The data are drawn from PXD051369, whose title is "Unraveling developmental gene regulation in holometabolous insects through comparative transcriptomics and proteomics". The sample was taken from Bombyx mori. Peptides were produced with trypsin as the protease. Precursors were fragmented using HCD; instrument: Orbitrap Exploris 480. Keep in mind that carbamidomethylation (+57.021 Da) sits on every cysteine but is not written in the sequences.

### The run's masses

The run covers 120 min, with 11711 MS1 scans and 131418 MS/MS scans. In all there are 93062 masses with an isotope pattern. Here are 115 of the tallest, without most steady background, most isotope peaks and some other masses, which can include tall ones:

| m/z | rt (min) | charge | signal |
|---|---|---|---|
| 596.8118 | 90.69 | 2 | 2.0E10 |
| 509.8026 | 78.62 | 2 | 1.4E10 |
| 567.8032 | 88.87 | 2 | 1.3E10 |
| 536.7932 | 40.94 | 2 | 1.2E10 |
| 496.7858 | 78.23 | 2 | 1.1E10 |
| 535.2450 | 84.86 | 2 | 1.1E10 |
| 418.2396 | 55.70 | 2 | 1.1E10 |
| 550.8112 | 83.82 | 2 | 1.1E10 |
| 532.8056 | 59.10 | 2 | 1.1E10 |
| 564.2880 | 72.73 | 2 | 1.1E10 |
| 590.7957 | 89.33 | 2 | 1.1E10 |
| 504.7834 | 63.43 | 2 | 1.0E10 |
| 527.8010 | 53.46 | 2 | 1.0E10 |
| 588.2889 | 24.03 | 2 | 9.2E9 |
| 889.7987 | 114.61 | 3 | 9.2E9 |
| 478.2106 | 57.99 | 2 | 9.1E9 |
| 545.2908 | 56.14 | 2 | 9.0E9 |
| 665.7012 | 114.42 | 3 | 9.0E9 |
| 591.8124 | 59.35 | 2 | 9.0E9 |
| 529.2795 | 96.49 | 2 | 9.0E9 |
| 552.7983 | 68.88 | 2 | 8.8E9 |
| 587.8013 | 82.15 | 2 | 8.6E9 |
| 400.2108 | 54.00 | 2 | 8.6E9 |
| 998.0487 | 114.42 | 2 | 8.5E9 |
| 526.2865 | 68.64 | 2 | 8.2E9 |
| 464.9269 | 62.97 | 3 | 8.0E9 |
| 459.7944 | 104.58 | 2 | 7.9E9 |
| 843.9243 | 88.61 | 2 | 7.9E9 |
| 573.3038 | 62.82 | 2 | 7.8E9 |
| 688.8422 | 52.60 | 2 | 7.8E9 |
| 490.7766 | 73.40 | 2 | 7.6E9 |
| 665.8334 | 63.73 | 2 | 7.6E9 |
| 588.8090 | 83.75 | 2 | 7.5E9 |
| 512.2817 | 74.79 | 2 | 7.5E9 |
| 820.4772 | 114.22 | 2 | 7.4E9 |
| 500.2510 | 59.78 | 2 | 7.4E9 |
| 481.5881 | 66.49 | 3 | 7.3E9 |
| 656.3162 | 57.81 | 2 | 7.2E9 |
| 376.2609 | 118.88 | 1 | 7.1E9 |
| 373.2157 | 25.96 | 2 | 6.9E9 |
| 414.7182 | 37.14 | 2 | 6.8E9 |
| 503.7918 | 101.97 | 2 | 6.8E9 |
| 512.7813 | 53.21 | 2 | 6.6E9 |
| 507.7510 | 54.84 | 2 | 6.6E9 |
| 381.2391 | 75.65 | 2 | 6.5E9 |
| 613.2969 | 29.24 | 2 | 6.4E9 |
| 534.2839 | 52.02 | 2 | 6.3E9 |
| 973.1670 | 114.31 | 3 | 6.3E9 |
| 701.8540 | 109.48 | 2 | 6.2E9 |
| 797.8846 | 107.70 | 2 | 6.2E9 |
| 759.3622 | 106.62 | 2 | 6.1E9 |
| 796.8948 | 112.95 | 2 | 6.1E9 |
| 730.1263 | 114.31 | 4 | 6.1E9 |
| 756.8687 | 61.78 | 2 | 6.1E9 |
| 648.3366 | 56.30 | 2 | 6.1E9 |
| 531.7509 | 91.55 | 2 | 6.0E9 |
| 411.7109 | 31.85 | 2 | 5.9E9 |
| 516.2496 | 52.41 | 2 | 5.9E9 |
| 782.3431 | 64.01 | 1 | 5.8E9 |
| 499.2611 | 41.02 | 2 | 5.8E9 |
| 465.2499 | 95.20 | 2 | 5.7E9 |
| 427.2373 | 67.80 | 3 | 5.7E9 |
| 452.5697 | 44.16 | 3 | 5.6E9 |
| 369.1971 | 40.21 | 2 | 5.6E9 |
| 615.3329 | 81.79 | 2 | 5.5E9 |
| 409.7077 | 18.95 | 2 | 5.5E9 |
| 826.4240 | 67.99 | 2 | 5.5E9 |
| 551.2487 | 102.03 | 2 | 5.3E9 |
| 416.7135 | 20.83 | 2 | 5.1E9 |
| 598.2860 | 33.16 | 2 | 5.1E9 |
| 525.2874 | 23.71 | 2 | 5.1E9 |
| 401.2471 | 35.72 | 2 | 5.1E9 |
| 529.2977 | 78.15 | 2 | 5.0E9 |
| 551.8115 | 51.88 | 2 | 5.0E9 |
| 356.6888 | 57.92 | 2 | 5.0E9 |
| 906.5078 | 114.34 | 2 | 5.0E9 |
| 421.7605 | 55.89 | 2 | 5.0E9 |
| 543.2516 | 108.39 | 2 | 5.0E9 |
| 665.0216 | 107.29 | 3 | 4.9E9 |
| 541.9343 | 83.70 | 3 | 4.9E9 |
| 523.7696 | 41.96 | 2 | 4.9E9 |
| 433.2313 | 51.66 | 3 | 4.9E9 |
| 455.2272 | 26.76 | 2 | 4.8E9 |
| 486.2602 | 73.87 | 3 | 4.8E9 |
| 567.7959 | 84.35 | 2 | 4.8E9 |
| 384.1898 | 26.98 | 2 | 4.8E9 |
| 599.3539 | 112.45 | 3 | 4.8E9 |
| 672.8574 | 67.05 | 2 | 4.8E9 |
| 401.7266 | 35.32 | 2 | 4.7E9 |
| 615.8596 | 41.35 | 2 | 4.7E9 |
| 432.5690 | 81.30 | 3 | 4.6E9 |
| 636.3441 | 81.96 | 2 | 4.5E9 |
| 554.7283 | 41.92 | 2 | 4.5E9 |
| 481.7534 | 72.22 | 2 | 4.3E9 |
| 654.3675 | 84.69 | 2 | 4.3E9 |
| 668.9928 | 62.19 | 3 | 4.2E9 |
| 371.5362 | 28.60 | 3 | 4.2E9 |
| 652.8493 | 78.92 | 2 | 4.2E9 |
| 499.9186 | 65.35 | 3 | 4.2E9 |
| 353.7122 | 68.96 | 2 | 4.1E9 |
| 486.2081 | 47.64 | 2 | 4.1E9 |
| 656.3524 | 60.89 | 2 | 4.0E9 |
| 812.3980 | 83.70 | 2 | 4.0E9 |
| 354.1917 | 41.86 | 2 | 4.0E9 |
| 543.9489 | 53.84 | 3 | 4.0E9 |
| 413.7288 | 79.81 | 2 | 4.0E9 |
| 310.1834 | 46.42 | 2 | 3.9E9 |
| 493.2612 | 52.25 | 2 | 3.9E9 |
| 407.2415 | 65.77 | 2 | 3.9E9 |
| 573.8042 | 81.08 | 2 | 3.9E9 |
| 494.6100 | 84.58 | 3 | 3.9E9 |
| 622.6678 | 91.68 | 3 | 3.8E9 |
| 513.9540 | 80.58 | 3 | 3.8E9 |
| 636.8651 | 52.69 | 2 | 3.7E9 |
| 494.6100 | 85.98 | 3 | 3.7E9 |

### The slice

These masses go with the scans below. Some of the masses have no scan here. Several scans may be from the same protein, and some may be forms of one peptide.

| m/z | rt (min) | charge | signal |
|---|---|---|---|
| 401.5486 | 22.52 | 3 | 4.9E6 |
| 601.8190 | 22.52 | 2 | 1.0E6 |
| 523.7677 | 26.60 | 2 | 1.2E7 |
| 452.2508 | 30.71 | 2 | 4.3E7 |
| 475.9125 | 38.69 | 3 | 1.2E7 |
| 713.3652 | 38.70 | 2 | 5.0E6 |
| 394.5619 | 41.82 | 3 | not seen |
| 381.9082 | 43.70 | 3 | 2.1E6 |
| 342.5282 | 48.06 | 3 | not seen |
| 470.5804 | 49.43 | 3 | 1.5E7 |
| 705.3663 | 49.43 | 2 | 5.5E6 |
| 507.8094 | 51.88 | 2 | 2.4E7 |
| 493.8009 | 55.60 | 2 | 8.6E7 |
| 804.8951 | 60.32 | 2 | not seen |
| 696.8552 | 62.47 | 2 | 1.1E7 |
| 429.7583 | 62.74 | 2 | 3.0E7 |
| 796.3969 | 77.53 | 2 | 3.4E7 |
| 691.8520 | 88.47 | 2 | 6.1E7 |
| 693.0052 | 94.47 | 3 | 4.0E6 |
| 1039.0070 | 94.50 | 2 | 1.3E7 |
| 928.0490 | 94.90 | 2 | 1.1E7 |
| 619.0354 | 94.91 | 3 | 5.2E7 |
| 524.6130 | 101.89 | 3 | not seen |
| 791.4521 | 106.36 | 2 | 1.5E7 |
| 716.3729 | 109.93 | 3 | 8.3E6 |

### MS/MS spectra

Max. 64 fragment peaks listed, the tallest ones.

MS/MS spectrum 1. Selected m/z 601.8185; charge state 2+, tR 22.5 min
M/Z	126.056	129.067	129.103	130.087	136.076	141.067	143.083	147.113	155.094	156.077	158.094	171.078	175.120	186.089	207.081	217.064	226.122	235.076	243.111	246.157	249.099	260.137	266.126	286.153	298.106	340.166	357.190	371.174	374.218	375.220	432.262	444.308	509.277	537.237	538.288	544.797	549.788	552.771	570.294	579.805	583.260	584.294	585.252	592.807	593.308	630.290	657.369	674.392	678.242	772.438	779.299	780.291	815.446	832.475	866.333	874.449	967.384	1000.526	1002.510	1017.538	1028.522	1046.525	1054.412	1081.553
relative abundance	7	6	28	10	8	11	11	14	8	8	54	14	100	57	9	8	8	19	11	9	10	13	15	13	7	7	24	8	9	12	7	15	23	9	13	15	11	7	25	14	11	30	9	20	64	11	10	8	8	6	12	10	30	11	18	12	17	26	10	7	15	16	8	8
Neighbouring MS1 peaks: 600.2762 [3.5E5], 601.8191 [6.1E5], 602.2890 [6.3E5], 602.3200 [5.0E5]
Call: NAGQGTTELRR
Posterior probability: 0.99
Identified fragments: 129.067 int AG, 158.094 a2, 175.120 y1, 186.089 b2, 243.111 b3, 371.174 b4, 444.308 y3, 509.277 y9++, 544.797 y10++, 592.807 prec-H2O++, 593.308 prec-NH3++, 630.290 b7, 657.369 y5-NH3, 674.392 y5, 815.446 y7-NH3, 832.475 y7, 1000.526 y9-NH3, 1017.538 y9, 1028.522 b10

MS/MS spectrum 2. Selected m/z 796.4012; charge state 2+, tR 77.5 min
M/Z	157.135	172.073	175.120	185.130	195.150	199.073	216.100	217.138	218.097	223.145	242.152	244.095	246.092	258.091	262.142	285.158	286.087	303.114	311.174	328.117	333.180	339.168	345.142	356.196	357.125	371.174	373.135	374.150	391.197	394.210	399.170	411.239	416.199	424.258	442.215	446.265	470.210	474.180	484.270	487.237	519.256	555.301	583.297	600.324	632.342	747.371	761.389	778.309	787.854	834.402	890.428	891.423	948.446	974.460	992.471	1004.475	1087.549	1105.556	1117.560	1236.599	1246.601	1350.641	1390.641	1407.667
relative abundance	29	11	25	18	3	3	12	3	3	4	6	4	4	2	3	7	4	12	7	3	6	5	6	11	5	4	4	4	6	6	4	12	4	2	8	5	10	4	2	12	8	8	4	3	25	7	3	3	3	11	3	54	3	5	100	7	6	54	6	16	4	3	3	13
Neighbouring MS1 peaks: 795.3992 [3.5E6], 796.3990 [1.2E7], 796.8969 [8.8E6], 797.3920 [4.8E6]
Call: ALGNMLTGSDIQTDR
Posterior probability: 0.90
Identified fragments: 157.135 a2, 172.073 int GN, 175.120 y1, 185.130 b2, 218.097 int NM-CO, 242.152 b3, 246.092 int NM, 285.158 int LGN, 303.114 int GNM, 339.168 b4-NH3, 345.142 int QTD, 356.196 b4, 391.197 y3, 416.199 int LGNM, 470.210 b5-NH3, 487.237 b5, 519.256 y4, 583.297 b6-NH3, 600.324 b6, 632.342 y5, 747.371 y6, 834.402 y7, 891.423 y8, 974.460 y9-H2O, 992.471 y9, 1087.549 y10-H2O, 1105.556 y10, 1236.599 y11, 1350.641 y12, 1390.641 y13-NH3, 1407.667 y13

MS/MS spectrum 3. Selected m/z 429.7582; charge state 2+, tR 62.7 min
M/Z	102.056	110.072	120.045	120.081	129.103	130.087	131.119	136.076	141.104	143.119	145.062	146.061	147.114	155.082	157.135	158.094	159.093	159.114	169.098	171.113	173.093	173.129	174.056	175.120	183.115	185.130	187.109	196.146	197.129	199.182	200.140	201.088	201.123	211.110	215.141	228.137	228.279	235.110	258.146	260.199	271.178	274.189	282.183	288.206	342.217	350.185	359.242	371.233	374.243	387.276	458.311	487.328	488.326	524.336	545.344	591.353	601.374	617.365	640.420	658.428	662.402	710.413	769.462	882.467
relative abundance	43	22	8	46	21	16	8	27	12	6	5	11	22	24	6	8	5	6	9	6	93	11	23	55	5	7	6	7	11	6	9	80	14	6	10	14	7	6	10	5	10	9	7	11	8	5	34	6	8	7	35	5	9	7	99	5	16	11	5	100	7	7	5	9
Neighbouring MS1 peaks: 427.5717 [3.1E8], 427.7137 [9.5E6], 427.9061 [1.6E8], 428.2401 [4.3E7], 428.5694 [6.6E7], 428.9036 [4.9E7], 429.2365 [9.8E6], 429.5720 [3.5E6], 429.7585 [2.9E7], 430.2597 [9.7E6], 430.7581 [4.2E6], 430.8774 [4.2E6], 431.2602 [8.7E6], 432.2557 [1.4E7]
Call: AELSVALR
Posterior probability: 0.99
Identified fragments: 102.056 imm(E), 143.119 int VA-CO, 157.135 int AL-CO, 158.094 y1-NH3, 159.114 int SV-CO, 169.098 int SV-H2O, 171.113 int VA, 173.093 a2, 173.129 int LS-CO, 175.120 y1, 183.115 int LS-H2O, 185.130 int AL, 187.109 int SV, 201.088 b2, 201.123 int LS, 258.146 int SVA, 271.178 y2-NH3, 288.206 y2, 342.217 y3-NH3, 359.242 y3, 371.233 int LSVA, 458.311 y4, 545.344 y5, 640.420 y6-H2O, 658.428 y6, 769.462 y7-H2O

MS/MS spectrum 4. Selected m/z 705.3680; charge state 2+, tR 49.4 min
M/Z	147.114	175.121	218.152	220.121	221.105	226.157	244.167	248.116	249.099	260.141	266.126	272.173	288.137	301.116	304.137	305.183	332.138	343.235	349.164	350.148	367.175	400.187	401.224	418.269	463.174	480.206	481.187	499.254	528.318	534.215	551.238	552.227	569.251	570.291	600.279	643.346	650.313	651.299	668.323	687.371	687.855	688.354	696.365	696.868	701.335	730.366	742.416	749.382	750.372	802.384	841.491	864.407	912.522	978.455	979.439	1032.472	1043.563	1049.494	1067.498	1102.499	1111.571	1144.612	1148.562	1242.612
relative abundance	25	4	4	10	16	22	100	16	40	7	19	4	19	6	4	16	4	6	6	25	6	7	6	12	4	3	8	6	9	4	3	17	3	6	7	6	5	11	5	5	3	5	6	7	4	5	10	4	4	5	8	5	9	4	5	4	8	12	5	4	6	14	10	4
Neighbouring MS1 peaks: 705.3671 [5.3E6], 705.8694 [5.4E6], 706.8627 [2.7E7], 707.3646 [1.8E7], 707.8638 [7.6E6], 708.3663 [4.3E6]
Call: QHTMAVVDGGAVPK
Posterior probability: 0.99
Identified fragments: 147.114 y1, 226.157 y2-H2O, 244.167 y2, 248.116 b2-H2O, 249.099 b2-NH3, 266.126 b2, 301.116 int DGGA, 304.137 int TMA, 343.235 y3, 349.164 b3-H2O, 350.148 b3-NH3, 367.175 b3, 401.224 int MAVV, 480.206 b4-H2O, 481.187 b4-NH3, 528.318 y6, 551.238 b5-H2O, 552.227 b5-NH3, 569.251 b5, 643.346 y7, 650.313 b6-H2O, 651.299 b6-NH3, 668.323 b6, 696.365 prec-H2O++, 696.868 prec-H2O++ 13C, 742.416 y8, 749.382 b7-H2O, 750.372 b7-NH3, 841.491 y9, 864.407 b8-H2O, 912.522 y10, 978.455 b10-H2O, 979.439 b10-NH3, 1043.563 y11, 1049.494 b11-H2O, 1067.498 b11, 1144.612 y12, 1148.562 b12-H2O

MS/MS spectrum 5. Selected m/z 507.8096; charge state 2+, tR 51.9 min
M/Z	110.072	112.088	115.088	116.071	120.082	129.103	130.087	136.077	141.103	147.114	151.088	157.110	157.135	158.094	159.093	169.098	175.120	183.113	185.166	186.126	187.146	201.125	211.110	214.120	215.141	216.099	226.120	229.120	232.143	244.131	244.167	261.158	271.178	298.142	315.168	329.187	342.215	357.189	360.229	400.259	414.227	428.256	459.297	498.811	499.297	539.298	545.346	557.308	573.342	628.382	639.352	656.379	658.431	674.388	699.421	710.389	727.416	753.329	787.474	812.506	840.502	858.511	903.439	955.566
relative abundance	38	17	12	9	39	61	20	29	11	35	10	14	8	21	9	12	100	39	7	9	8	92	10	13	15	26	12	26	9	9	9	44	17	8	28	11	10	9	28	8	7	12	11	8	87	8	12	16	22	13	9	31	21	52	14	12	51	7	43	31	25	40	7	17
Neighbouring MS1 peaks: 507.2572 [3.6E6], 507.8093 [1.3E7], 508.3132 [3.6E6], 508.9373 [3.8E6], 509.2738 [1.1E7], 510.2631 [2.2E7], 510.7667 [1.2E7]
Compared with scan 3, the neutral mass is about 156.10 Da heavier. The peaks in common include scan 3's y1, y5 and y6. Moved by the same mass: that scan's b2 to 357.189 (b3 here).
Call: RAELSVALR
Posterior probability: 0.99
Identified fragments: 112.088 imm(R-NH3), 157.110 y1-H2O, 158.094 y1-NH3, 175.120 y1, 271.178 y2-NH3, 342.215 y3-NH3, 357.189 b3, 499.297 prec-NH3++, 539.298 b5-H2O, 545.346 y5, 557.308 b5, 628.382 a6, 639.352 b6-NH3, 656.379 b6, 658.431 y6, 699.421 a7, 710.389 b7-NH3, 727.416 b7, 787.474 y7, 812.506 a8, 840.502 b8, 858.511 y8

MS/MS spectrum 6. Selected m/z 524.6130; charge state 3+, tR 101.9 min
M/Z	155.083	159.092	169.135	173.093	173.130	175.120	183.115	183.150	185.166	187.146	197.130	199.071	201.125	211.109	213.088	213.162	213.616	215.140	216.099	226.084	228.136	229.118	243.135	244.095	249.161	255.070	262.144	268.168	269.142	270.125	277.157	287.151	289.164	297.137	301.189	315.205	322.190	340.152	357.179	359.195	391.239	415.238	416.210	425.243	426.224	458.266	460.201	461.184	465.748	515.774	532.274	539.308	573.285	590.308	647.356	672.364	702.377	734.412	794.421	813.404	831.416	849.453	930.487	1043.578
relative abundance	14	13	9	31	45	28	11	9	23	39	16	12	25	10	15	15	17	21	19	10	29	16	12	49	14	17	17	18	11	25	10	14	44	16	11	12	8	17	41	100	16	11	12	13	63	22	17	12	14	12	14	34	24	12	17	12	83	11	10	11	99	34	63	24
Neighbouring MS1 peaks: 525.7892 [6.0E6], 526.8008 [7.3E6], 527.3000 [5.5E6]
Call: ATLNELVEYIHGGR
Posterior probability: 0.99
Identified fragments: 155.083 b2-H2O, 173.093 b2, 175.120 y1, 213.616 y4++, 268.168 b3-H2O, 289.164 y3, 357.179 int LNE, 416.210 y7++, 426.224 y4, 465.748 y8++, 539.308 y5, 702.377 y6, 813.404 y7-H2O, 831.416 y7, 930.487 y8, 1043.578 y9

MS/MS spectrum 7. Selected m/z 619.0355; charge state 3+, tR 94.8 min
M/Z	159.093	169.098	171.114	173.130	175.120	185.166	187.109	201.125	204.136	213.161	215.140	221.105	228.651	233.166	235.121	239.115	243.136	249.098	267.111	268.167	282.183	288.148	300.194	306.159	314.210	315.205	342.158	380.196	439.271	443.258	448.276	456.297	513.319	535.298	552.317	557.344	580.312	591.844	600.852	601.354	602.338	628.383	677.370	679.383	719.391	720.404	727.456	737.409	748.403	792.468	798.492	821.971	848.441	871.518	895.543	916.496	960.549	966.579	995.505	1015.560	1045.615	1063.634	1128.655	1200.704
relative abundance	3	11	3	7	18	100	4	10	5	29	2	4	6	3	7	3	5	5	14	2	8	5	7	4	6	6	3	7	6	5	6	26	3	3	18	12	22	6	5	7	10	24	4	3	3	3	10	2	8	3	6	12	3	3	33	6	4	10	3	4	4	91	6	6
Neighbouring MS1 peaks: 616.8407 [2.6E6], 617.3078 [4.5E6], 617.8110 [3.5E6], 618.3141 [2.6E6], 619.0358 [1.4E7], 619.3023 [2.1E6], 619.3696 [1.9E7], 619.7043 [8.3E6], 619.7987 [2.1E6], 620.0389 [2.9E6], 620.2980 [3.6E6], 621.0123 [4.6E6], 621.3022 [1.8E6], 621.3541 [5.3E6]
Call: LVSLLEHPAPAVATPALR
Posterior probability: 0.99
Identified fragments: 169.098 int PA, 171.114 int AV, 173.130 int SL-CO, 175.120 y1, 185.166 a2, 187.109 int VS, 201.125 int SL, 213.161 b2, 215.140 int LE-CO, 228.651 y4++, 235.121 int HP, 239.115 int EH-CO, 243.136 int LE, 249.098 int EH-H2O, 267.111 int EH, 268.167 int PAV, 282.183 b3-H2O, 300.194 b3, 306.159 int HPA, 314.210 int SLL, 380.196 int LEH, 439.271 y4-NH3, 448.276 y9++, 456.297 y4, 557.344 y5, 591.844 y12-H2O++, 600.852 y12++, 601.354 y12++ 13C, 628.383 y6, 727.456 y7, 792.468 b7, 798.492 y8, 821.971 y16++, 871.518 y17++, 895.543 y9, 960.549 b9, 966.579 y10, 1045.615 y11-H2O, 1063.634 y11, 1128.655 b11, 1200.704 y12

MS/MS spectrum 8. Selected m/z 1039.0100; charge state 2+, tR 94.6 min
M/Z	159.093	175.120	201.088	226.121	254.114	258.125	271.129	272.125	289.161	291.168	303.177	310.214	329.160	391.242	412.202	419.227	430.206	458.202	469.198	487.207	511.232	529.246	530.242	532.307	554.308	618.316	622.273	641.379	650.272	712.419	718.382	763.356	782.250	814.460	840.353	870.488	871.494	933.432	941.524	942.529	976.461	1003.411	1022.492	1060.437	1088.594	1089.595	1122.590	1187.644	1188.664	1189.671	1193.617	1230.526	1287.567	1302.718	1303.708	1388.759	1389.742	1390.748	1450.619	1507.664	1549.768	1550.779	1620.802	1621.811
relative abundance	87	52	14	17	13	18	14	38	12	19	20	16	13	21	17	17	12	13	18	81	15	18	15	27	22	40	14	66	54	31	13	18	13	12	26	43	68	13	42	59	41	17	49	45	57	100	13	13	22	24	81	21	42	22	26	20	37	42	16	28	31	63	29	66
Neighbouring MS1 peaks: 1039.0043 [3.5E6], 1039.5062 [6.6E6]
Call: EAAWACSNVFAGTAPQIQR
Posterior probability: 0.99
Identified fragments: 159.093 imm(W), 175.120 y1, 201.088 b2, 254.114 b3-H2O, 272.125 b3, 303.177 y2, 458.202 b4, 511.232 b5-H2O, 529.246 b5, 641.379 y5, 712.419 y6, 870.488 y8, 941.524 y9, 1088.594 y10, 1187.644 y11, 1388.759 y13

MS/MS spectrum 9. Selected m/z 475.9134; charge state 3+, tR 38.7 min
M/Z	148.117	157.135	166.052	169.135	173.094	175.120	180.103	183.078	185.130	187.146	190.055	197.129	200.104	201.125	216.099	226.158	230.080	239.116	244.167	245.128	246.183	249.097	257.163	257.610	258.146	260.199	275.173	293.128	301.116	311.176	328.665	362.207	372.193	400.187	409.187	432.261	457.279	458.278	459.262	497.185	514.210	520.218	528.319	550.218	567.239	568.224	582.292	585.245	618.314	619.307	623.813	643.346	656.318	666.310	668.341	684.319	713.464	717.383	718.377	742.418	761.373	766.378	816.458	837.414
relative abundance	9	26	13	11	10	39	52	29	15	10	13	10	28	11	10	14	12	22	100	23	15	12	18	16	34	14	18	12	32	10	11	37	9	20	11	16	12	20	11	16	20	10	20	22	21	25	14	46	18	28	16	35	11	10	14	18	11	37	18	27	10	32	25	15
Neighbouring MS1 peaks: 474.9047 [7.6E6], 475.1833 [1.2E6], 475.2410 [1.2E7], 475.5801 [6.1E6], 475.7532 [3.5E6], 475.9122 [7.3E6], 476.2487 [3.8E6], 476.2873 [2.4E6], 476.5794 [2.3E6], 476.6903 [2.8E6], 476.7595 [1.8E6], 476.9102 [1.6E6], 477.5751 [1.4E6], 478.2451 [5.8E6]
Compared with scan 4, this peptide measures about 16.00 Da heavier. The peaks in common include scan 4's y2, y6, y7 and y8. Moved by the same mass: that scan's b5 to 585.245, b6 to 684.319.
Call: QHTM(ox)AVVDGGAVPK
Posterior probability: 0.90
Identified fragments: 226.158 y2-H2O, 230.080 int DGG, 244.167 y2, 249.097 b2-NH3, 257.610 b4++, 293.128 b5++, 301.116 int DGGA, 497.185 b4-NH3, 514.210 b4, 528.319 y6, 567.239 b5-H2O, 568.224 b5-NH3, 585.245 b5, 643.346 y7, 666.310 b6-H2O, 684.319 b6, 742.418 y8

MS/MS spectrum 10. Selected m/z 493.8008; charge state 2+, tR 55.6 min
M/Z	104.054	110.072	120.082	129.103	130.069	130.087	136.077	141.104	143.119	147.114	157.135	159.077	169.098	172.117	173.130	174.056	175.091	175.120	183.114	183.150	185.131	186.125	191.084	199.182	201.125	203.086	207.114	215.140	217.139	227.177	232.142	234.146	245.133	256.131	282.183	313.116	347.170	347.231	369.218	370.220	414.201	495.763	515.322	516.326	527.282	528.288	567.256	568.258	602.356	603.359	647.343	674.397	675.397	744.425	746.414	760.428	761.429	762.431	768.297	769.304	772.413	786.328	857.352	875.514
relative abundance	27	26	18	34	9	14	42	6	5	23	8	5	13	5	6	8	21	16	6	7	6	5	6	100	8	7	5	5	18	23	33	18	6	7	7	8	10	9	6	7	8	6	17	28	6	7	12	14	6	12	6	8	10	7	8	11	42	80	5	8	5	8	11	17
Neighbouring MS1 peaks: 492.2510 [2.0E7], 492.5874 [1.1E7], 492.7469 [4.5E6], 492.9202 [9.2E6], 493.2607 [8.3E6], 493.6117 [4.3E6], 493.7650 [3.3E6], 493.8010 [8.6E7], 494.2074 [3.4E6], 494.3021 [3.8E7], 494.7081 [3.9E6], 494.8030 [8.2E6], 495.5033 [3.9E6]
Call: LLSASPALSK
Posterior probability: 0.99
Identified fragments: 129.103 y1-H2O, 130.087 y1-NH3, 147.114 y1, 199.182 a2, 227.177 b2, 234.146 y2, 256.131 int ASP, 282.183 int PAL, 347.231 y3, 369.218 int SPAL, 515.322 y5, 602.356 y6, 760.428 y8

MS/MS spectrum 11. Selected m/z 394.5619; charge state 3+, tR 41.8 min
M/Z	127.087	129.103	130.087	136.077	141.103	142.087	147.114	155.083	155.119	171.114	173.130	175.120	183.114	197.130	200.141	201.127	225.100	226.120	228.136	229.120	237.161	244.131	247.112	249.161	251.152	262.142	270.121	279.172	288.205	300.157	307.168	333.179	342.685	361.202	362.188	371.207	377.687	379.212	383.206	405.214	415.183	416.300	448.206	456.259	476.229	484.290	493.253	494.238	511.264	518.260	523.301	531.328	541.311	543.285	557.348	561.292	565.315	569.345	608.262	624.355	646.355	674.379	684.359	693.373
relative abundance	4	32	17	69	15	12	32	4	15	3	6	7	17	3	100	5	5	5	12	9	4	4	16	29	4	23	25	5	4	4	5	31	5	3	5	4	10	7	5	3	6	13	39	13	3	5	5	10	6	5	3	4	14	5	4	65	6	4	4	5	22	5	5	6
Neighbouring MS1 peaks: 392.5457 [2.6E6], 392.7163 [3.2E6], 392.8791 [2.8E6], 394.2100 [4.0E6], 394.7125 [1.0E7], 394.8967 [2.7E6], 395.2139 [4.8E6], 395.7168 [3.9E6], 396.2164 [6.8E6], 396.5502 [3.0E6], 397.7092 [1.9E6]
Call: RLGELEISHK
Posterior probability: 0.90
Identified fragments: 127.087 b2-NH3++, 129.103 y1-H2O, 130.087 y1-NH3, 147.114 y1, 307.168 y5++, 371.207 y3, 456.259 b4, 484.290 y4, 569.345 b5

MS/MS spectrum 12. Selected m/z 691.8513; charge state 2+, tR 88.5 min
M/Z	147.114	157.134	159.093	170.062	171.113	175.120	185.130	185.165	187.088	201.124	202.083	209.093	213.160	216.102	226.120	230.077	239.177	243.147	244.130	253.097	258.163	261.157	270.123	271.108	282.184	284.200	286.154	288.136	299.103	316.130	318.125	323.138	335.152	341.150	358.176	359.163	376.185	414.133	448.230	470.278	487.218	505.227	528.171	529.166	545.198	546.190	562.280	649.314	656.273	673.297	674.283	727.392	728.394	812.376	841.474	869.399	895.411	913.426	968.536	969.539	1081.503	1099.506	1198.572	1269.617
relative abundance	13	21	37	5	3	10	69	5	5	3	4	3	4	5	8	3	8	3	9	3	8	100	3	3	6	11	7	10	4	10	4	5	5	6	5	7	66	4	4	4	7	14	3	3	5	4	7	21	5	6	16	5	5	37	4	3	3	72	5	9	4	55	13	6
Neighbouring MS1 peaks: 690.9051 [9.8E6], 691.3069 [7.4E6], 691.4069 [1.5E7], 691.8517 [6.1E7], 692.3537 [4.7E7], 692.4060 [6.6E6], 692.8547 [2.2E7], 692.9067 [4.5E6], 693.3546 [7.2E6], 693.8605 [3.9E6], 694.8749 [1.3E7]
Call: IAVWTYSNLCR
Posterior probability: 0.99
Identified fragments: 157.134 a2, 159.093 imm(W), 171.113 int AV, 175.120 y1, 185.130 b2, 202.083 int SN, 258.163 int VW-CO, 270.123 int WT-H2O, 284.200 b3, 286.154 int VW, 288.136 int WT, 318.125 y2-NH3, 335.152 y2, 470.278 b4, 562.280 y4, 649.314 y5, 812.376 y6, 895.411 y7-H2O, 913.426 y7, 1081.503 y8-H2O, 1099.506 y8, 1198.572 y9, 1269.617 y10

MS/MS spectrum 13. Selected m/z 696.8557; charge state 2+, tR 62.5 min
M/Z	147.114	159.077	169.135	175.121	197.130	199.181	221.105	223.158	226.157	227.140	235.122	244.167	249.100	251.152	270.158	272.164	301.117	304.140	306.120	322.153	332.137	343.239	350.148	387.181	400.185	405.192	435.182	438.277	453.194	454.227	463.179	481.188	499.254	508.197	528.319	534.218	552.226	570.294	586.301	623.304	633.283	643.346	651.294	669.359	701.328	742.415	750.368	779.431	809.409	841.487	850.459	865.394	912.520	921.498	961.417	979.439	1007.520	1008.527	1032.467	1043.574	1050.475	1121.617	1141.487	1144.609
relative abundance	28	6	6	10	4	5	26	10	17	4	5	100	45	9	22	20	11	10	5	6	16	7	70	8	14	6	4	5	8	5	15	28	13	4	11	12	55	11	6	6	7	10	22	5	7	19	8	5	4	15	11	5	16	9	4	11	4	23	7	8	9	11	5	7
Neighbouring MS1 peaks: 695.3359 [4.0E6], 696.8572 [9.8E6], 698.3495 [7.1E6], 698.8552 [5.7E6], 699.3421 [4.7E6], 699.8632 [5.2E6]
Compared with scan 4, this peptide measures about 17.02 Da lighter. Shared peaks include that scan's y3, y6, y7, y8, y9, y10, y11 and y12. Shifted by that mass: that scan's b2 to 249.100, b3 to 350.148, b5 to 552.226, b6 to 651.294, b11 to 1050.475.
Call: (pyro)-QHTMAVVDGGAVPK
Posterior probability: 0.99
Identified fragments: 147.114 y1, 169.135 int VP-CO, 197.130 int VP, 221.105 a2, 226.157 y2-H2O, 227.140 y2-NH3, 244.167 y2, 249.100 b2, 301.117 int DGGA, 322.153 a3, 332.137 b3-H2O, 343.239 y3, 350.148 b3, 453.194 b9-NH3++, 463.179 b4-H2O, 481.188 b4, 528.319 y6, 534.218 b5-H2O, 552.226 b5, 623.304 a6, 633.283 b6-H2O, 643.346 y7, 651.294 b6, 742.415 y8, 750.368 b7, 841.487 y9, 865.394 b8, 912.520 y10, 961.417 b10-H2O, 979.439 b10, 1032.467 b11-H2O, 1043.574 y11, 1050.475 b11, 1144.609 y12
Likely co-fragmented peptide: SAILSAAELQHPR, charge 2, m/z 696.89; its peaks: 159.077 b2, 175.121 y1, 272.164 b3, 850.459 y7, 921.498 y8, 1008.527 y9, 1121.617 y10

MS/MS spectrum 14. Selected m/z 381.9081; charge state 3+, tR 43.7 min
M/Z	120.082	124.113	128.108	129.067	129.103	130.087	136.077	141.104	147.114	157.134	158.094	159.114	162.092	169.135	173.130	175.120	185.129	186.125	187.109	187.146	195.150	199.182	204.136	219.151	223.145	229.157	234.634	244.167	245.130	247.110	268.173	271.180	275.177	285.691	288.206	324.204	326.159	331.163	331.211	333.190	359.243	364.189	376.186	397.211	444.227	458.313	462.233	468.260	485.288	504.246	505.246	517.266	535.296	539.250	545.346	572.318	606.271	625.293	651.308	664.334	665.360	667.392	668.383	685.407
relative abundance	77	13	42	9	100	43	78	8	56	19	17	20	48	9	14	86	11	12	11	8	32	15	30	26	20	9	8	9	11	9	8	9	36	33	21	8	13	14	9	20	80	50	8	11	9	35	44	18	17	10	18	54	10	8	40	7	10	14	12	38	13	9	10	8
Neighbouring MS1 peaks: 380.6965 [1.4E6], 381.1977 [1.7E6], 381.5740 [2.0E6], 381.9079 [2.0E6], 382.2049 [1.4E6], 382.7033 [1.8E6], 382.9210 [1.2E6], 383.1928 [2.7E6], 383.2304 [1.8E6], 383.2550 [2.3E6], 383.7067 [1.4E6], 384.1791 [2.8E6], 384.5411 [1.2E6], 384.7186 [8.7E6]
Call: KRAELSVALR with an M+1 precursor
Posterior probability: 0.99
Identified fragments: 158.094 y1-NH3, 175.120 y1, 234.634 b4-NH3++, 271.180 y2-NH3, 288.206 y2, 359.243 y3, 458.313 y4, 468.260 b4-NH3, 485.288 b4, 545.346 y5, 667.392 b6-H2O, 668.383 b6-NH3, 685.407 b6

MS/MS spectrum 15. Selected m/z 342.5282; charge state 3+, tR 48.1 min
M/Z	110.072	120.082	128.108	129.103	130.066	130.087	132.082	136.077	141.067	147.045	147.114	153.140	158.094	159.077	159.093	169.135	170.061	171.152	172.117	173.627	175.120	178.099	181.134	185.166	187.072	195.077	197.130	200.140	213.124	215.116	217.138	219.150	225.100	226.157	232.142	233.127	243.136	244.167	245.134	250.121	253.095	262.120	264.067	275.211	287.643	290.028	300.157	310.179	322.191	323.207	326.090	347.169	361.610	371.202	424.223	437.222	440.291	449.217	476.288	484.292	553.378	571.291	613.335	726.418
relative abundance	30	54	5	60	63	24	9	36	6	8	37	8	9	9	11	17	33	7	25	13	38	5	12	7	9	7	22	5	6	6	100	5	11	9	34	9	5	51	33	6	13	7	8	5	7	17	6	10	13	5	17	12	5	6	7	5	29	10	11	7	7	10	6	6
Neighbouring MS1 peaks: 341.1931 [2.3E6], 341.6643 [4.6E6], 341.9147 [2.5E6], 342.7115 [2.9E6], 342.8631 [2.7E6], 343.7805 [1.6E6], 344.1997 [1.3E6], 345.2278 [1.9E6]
Relative to scan 11, the neutral mass is about 156.10 Da lighter. Recurring here: that scan's y1 and y4. Shifted by that mass: that scan's b4 to 300.157 (b3 here).
Call: LGELEISHK
Posterior probability: 0.90
Identified fragments: 110.072 imm(H), 129.103 y1-H2O, 130.087 y1-NH3, 147.114 y1, 300.157 b3, 484.292 y4, 613.335 y5, 726.418 y6

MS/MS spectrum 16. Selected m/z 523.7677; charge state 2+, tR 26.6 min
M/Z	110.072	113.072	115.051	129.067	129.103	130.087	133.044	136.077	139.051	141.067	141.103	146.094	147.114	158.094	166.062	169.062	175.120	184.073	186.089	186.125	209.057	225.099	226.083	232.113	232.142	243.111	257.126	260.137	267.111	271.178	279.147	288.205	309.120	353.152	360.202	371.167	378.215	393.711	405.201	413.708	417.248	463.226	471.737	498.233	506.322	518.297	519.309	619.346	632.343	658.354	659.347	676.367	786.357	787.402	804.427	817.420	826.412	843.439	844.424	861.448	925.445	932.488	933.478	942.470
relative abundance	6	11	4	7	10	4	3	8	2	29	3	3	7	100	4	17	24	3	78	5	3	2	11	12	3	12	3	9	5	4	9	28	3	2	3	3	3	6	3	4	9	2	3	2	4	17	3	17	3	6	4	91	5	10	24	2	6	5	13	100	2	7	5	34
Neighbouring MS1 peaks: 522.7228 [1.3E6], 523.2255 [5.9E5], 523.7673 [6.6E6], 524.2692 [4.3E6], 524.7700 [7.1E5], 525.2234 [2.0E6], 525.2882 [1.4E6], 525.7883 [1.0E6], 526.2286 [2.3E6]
Against scan 1, this peptide measures about 156.10 Da lighter. Shared peaks include scan 1's b2, b3, b4 and y1. Moved by the same mass: that scan's y3 to 288.205 (y2 here), y5 to 518.297 (y4 here), y7 to 676.367 (y6 here), y9 to 861.448 (y8 here).
Call: NAGQGTTELR
Posterior probability: 0.99
Identified fragments: 129.067 int AG, 158.094 a2, 169.062 b2-NH3, 175.120 y1, 186.089 b2, 225.099 b3-H2O, 226.083 b3-NH3, 243.111 b3, 257.126 int AGQ, 271.178 y2-NH3, 288.205 y2, 371.167 b4, 393.711 y7-H2O++, 417.248 y3, 518.297 y4, 619.346 y5, 658.354 y6-H2O, 659.347 y6-NH3, 676.367 y6, 787.402 y7-NH3, 804.427 y7, 843.439 y8-H2O, 844.424 y8-NH3, 861.448 y8, 932.488 y9

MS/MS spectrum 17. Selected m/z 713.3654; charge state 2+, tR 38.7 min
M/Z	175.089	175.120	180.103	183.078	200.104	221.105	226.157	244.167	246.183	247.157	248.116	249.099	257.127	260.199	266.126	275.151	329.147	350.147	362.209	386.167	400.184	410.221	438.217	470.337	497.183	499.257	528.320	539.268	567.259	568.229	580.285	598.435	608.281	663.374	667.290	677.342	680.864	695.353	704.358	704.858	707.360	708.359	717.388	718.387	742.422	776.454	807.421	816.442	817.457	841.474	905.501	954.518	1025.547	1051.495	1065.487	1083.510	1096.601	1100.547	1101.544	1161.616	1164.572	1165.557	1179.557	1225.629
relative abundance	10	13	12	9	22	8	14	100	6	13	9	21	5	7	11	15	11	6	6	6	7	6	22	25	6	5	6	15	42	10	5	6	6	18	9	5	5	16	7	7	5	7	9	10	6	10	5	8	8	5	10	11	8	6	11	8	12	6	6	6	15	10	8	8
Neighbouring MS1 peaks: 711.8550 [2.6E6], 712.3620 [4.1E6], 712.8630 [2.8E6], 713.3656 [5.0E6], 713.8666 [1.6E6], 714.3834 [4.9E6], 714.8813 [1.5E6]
Same neutral mass as scan 9, in a different charge state and at about the same time. The peaks in common include scan 9's y2, y6 and y8.
Call: QHTM(ox)AVVDGGAVPK
Posterior probability: 0.90
Identified fragments: 226.157 y2-H2O, 244.167 y2, 248.116 b2-H2O, 249.099 b2-NH3, 266.126 b2, 329.147 int VDGG, 350.147 b3-NH3, 497.183 b4-NH3, 528.320 y6, 568.229 b5-NH3, 667.290 b6-NH3, 704.358 prec-H2O++, 704.858 prec-NH3++, 742.422 y8, 841.474 y9, 1065.487 b11-H2O, 1083.510 b11, 1164.572 b12-H2O, 1165.557 b12-NH3

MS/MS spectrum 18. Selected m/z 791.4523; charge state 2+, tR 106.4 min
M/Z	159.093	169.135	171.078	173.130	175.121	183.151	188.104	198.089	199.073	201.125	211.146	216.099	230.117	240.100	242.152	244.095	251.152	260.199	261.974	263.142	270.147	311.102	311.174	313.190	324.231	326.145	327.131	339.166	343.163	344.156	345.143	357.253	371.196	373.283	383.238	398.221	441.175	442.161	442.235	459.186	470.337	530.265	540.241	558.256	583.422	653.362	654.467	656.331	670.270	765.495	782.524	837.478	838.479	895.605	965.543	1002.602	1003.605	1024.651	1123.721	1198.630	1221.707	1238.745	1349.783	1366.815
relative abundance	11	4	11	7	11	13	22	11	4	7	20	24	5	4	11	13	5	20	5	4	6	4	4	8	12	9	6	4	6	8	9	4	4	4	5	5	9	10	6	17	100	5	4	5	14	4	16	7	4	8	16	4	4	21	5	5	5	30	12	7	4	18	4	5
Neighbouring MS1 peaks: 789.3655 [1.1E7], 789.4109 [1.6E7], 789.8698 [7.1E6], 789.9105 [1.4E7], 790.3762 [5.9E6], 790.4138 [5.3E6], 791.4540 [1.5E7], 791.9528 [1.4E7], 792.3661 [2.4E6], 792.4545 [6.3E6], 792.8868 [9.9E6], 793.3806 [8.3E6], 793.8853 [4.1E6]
Call: NTQDVELQALPLLK
Posterior probability: 0.99
Identified fragments: 183.151 int LP-CO, 188.104 a2, 198.089 b2-H2O, 199.073 b2-NH3, 211.146 int LP, 216.099 b2, 230.117 int TQ, 242.152 int LQ, 244.095 int QD, 260.199 y2, 313.190 int LQA, 324.231 int LPL, 326.145 b3-H2O, 327.131 b3-NH3, 343.163 int QDV, 344.156 b3, 345.143 int TQD, 371.196 int ELQ, 373.283 y3, 441.175 b4-H2O, 442.161 b4-NH3, 442.235 int ELQA, 459.186 b4, 470.337 y4, 540.241 b5-H2O, 558.256 b5, 583.422 y5, 654.467 y6, 670.270 b6-NH3, 765.495 y7-NH3, 782.524 y7, 895.605 y8, 1024.651 y9, 1123.721 y10, 1221.707 y11-NH3, 1238.745 y11, 1349.783 y12-NH3, 1366.815 y12

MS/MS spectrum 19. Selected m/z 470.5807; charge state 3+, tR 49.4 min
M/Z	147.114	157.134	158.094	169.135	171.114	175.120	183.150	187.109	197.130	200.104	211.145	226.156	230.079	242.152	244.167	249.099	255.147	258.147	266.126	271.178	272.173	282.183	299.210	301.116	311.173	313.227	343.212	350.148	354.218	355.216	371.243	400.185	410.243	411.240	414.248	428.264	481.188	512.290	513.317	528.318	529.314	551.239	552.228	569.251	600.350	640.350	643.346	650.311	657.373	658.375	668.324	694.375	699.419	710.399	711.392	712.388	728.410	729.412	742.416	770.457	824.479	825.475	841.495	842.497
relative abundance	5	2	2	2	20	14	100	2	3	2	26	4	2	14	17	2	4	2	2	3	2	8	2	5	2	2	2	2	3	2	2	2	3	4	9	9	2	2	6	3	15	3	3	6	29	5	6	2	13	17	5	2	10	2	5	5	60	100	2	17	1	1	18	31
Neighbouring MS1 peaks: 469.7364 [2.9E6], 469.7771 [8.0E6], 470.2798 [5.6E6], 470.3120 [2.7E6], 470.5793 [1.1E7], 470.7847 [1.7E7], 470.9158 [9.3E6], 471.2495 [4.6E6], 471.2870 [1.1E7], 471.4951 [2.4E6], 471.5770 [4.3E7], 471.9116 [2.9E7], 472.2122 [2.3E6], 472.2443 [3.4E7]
Same neutral mass as scan 4, in a different charge state and at about the same time. Shared peaks include scan 4's b2, b5, b6, y1, y2, y6, y7 and y8.
Call: QHTMAVVDGGAVPK
Posterior probability: 0.90
Identified fragments: 147.114 y1, 226.156 y2-H2O, 244.167 y2, 249.099 b2-NH3, 266.126 b2, 350.148 b3-NH3, 481.188 b4-NH3, 528.318 y6, 551.239 b5-H2O, 552.228 b5-NH3, 569.251 b5, 643.346 y7, 650.311 b6-H2O, 668.324 b6, 742.416 y8

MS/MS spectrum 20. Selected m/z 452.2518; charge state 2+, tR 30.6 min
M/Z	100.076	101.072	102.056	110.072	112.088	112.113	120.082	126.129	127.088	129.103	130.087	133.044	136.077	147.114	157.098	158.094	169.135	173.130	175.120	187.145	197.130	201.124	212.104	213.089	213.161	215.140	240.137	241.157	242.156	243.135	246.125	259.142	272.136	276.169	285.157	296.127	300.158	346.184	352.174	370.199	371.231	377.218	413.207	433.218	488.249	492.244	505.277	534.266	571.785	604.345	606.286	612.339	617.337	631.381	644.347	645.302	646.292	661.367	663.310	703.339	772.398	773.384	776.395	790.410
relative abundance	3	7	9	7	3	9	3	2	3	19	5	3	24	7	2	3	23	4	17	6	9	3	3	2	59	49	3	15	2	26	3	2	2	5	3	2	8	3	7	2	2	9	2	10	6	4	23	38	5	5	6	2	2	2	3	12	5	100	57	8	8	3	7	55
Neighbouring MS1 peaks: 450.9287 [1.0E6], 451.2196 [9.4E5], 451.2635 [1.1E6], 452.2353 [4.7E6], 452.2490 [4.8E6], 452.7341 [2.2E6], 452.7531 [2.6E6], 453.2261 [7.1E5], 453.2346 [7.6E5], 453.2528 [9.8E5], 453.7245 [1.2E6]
Call: IEGVQTTR
Posterior probability: 0.99
Identified fragments: 101.072 imm(Q), 102.056 imm(E), 112.088 imm(R-NH3), 129.103 int GV-CO, 157.098 int GV, 158.094 y1-NH3, 175.120 y1, 215.140 a2, 243.135 b2, 259.142 y2-NH3, 276.169 y2, 285.157 int GVQ, 300.158 b3, 377.218 y3, 488.249 y4-NH3, 505.277 y4, 604.345 y5, 644.347 y6-NH3, 661.367 y6, 772.398 y7-H2O, 773.384 y7-NH3, 790.410 y7

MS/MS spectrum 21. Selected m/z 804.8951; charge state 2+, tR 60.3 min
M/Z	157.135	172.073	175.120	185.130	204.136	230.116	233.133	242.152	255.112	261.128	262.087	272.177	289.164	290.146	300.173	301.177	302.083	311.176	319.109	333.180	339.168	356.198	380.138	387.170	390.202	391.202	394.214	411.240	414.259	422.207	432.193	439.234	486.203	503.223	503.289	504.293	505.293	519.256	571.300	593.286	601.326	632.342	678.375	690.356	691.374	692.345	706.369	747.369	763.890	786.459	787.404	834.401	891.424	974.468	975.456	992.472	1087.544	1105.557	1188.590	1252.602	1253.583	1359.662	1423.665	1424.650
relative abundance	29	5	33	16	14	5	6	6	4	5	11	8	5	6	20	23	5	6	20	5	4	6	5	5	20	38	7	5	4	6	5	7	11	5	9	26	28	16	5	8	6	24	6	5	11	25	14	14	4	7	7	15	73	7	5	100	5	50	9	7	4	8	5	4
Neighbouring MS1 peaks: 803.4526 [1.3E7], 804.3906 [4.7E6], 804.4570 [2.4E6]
Call: ALGNM(ox)LTGSDIQTDR with an M+1 precursor
Posterior probability: 0.99
Identified fragments: 157.135 a2, 172.073 int GN, 175.120 y1, 185.130 b2, 230.116 int QT, 233.133 int M(ox)L-CO, 242.152 b3, 261.128 int M(ox)L, 262.087 int NM(ox), 290.146 y2, 319.109 int GNM(ox), 339.168 b4-NH3, 356.198 b4, 432.193 int LGNM(ox), 439.234 b5-CH4SO, 486.203 b5-NH3, 519.256 y4, 632.342 y5, 747.369 y6, 834.401 y7, 891.424 y8, 974.468 y9-H2O, 992.472 y9, 1087.544 y10-H2O, 1105.557 y10, 1188.590 y11-CH4SO, 1252.602 y11, 1359.662 y13-CH4SO, 1423.665 y13

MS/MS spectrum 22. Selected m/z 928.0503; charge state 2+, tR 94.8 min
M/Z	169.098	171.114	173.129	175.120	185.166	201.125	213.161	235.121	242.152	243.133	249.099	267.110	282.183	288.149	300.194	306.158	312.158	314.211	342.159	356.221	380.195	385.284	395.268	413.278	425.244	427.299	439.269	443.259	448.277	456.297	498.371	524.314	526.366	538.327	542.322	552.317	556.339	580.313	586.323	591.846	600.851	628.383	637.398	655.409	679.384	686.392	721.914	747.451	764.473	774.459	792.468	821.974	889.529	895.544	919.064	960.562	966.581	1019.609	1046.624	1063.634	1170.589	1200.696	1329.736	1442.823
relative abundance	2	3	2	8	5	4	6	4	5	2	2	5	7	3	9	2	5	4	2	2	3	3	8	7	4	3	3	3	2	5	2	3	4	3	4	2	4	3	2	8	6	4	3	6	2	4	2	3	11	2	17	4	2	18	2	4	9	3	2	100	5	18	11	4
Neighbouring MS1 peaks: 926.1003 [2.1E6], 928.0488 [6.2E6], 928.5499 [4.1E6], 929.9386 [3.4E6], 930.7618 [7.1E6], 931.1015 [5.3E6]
Same neutral mass as scan 7, at another charge and at about the same time. Shared peaks include scan 7's y6, y9, y9++, y10, y11, y12, y12++ and y16++.
Call: LVSLLEHPAPAVATPALR
Posterior probability: 0.99
Identified fragments: 169.098 int PA, 171.114 int AV, 173.129 int SL-CO, 175.120 y1, 185.166 a2, 201.125 int SL, 213.161 b2, 235.121 int HP, 242.152 int AVA, 249.099 int EH-H2O, 267.110 int EH, 282.183 b3-H2O, 300.194 b3, 306.158 int HPA, 314.211 int SLL, 356.221 int LLE, 380.195 int LEH, 385.284 a4, 395.268 b4-H2O, 413.278 b4, 439.269 y4-NH3, 448.277 y9++, 456.297 y4, 498.371 a5, 526.366 b5, 591.846 y12-H2O++, 600.851 y12++, 628.383 y6, 637.398 b6-H2O, 655.409 b6, 721.914 y14++, 764.473 a7, 774.459 b7-H2O, 792.468 b7, 821.974 y16++, 889.529 b8, 895.544 y9, 960.562 b9, 966.581 y10, 1063.634 y11, 1200.696 y12, 1329.736 y13, 1442.823 y14

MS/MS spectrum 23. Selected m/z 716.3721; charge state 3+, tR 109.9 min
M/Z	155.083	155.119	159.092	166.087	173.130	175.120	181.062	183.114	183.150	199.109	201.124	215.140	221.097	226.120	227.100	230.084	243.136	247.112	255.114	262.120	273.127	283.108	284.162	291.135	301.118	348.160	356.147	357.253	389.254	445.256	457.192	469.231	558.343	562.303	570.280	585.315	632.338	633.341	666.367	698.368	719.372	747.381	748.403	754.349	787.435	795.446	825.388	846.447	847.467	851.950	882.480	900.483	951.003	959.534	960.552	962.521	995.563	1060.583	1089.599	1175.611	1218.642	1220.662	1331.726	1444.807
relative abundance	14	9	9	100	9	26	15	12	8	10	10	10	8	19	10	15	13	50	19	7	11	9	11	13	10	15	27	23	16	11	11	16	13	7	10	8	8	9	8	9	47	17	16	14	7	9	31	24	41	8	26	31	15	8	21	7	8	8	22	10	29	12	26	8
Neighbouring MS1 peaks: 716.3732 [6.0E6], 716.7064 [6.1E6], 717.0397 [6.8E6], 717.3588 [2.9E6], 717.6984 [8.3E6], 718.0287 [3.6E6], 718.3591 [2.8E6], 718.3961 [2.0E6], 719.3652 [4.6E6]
Call: VM(ox)TPEEILEELKSQDLTR
Posterior probability: 0.99
Identified fragments: 175.120 y1, 183.114 b2-CH4SO, 247.112 b2, 284.162 b3-CH4SO, 348.160 b3, 356.147 int PEE, 389.254 y3, 469.231 int PEEI, 632.338 y5, 666.367 y11++, 719.372 y6, 787.435 y13++, 847.467 y7, 851.950 y14++, 900.483 y15++, 951.003 y16++, 960.552 y8, 1089.599 y9, 1218.642 y10, 1331.726 y11, 1444.807 y12

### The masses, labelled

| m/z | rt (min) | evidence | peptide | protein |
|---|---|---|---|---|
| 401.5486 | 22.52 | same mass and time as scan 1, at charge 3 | NAGQGTTELRR | Importin subunit alpha (A0A8R1WMV6) |
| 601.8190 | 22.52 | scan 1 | NAGQGTTELRR | Importin subunit alpha (A0A8R1WMV6) |
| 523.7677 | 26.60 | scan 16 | NAGQGTTELR | Importin subunit alpha (A0A8R1WMV6) |
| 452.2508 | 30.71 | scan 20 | IEGVQTTR | Importin subunit alpha (A0A8R1WMV6) |
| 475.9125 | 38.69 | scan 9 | QHTM(ox)AVVDGGAVPK | Importin subunit alpha (A0A8R1WMV6) |
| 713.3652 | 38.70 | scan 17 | QHTM(ox)AVVDGGAVPK | Importin subunit alpha (A0A8R1WMV6) |
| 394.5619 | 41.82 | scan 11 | RLGELEISHK | Serine/threonine protein phosphatase 2A regulatory subunit (A0A8R2AG70) |
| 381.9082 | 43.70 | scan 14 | KRAELSVALR with an M+1 precursor | Importin subunit alpha (A0A8R1WMV6) |
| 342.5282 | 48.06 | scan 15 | LGELEISHK | Serine/threonine protein phosphatase 2A regulatory subunit (A0A8R2AG70) |
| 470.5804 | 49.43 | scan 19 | QHTMAVVDGGAVPK | Importin subunit alpha (A0A8R1WMV6) |
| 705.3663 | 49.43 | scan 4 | QHTMAVVDGGAVPK | Importin subunit alpha (A0A8R1WMV6) |
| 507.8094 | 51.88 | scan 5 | RAELSVALR | Importin subunit alpha (A0A8R1WMV6) |
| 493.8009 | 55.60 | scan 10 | LLSASPALSK | Importin subunit alpha (A0A8R1WMV6) |
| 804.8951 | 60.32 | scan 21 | ALGNM(ox)LTGSDIQTDR with an M+1 precursor | Importin subunit alpha (A0A8R1WMV6) |
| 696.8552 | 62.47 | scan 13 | (pyro)-QHTMAVVDGGAVPK | Importin subunit alpha (A0A8R1WMV6) |
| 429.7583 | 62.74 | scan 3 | AELSVALR | Importin subunit alpha (A0A8R1WMV6) |
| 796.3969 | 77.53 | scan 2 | ALGNMLTGSDIQTDR | Importin subunit alpha (A0A8R1WMV6) |
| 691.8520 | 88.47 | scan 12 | IAVWTYSNLCR | Importin subunit alpha (A0A8R1WMV6) |
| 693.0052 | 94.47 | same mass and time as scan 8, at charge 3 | EAAWACSNVFAGTAPQIQR | Importin subunit alpha (A0A8R1WMV6) |
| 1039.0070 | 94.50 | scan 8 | EAAWACSNVFAGTAPQIQR | Importin subunit alpha (A0A8R1WMV6) |
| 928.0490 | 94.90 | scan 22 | LVSLLEHPAPAVATPALR | Importin subunit alpha (A0A8R1WMV6) |
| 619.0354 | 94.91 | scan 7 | LVSLLEHPAPAVATPALR | Importin subunit alpha (A0A8R1WMV6) |
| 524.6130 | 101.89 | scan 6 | ATLNELVEYIHGGR | Serine/threonine protein phosphatase 2A regulatory subunit (A0A8R2AG70) |
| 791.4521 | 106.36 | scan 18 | NTQDVELQALPLLK | Serine/threonine protein phosphatase 2A regulatory subunit (A0A8R2AG70) |
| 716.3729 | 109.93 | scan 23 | VM(ox)TPEEILEELKSQDLTR | Importin subunit alpha (A0A8R1WMV6) |

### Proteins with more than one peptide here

- Scans 1, 2, 3, 4, 5, 7, 8, 9, 10, 12, 13, 14, 16, 17, 19, 20, 21, 22 and 23: 13 peptides of Importin subunit alpha (101747136, A0A8R1WMV6). These scans cover residues 13-33, 60-77, 138-151, 208-218, 266-273, 279-311 and 324-352 of its 504 residues.
- Scans 6, 11, 15 and 18: 4 peptides of Serine/threonine protein phosphatase 2A regulatory subunit (101735318, A0A8R2AG70). These scans cover residues 33-46, 85-98 and 443-452 of its 462 residues.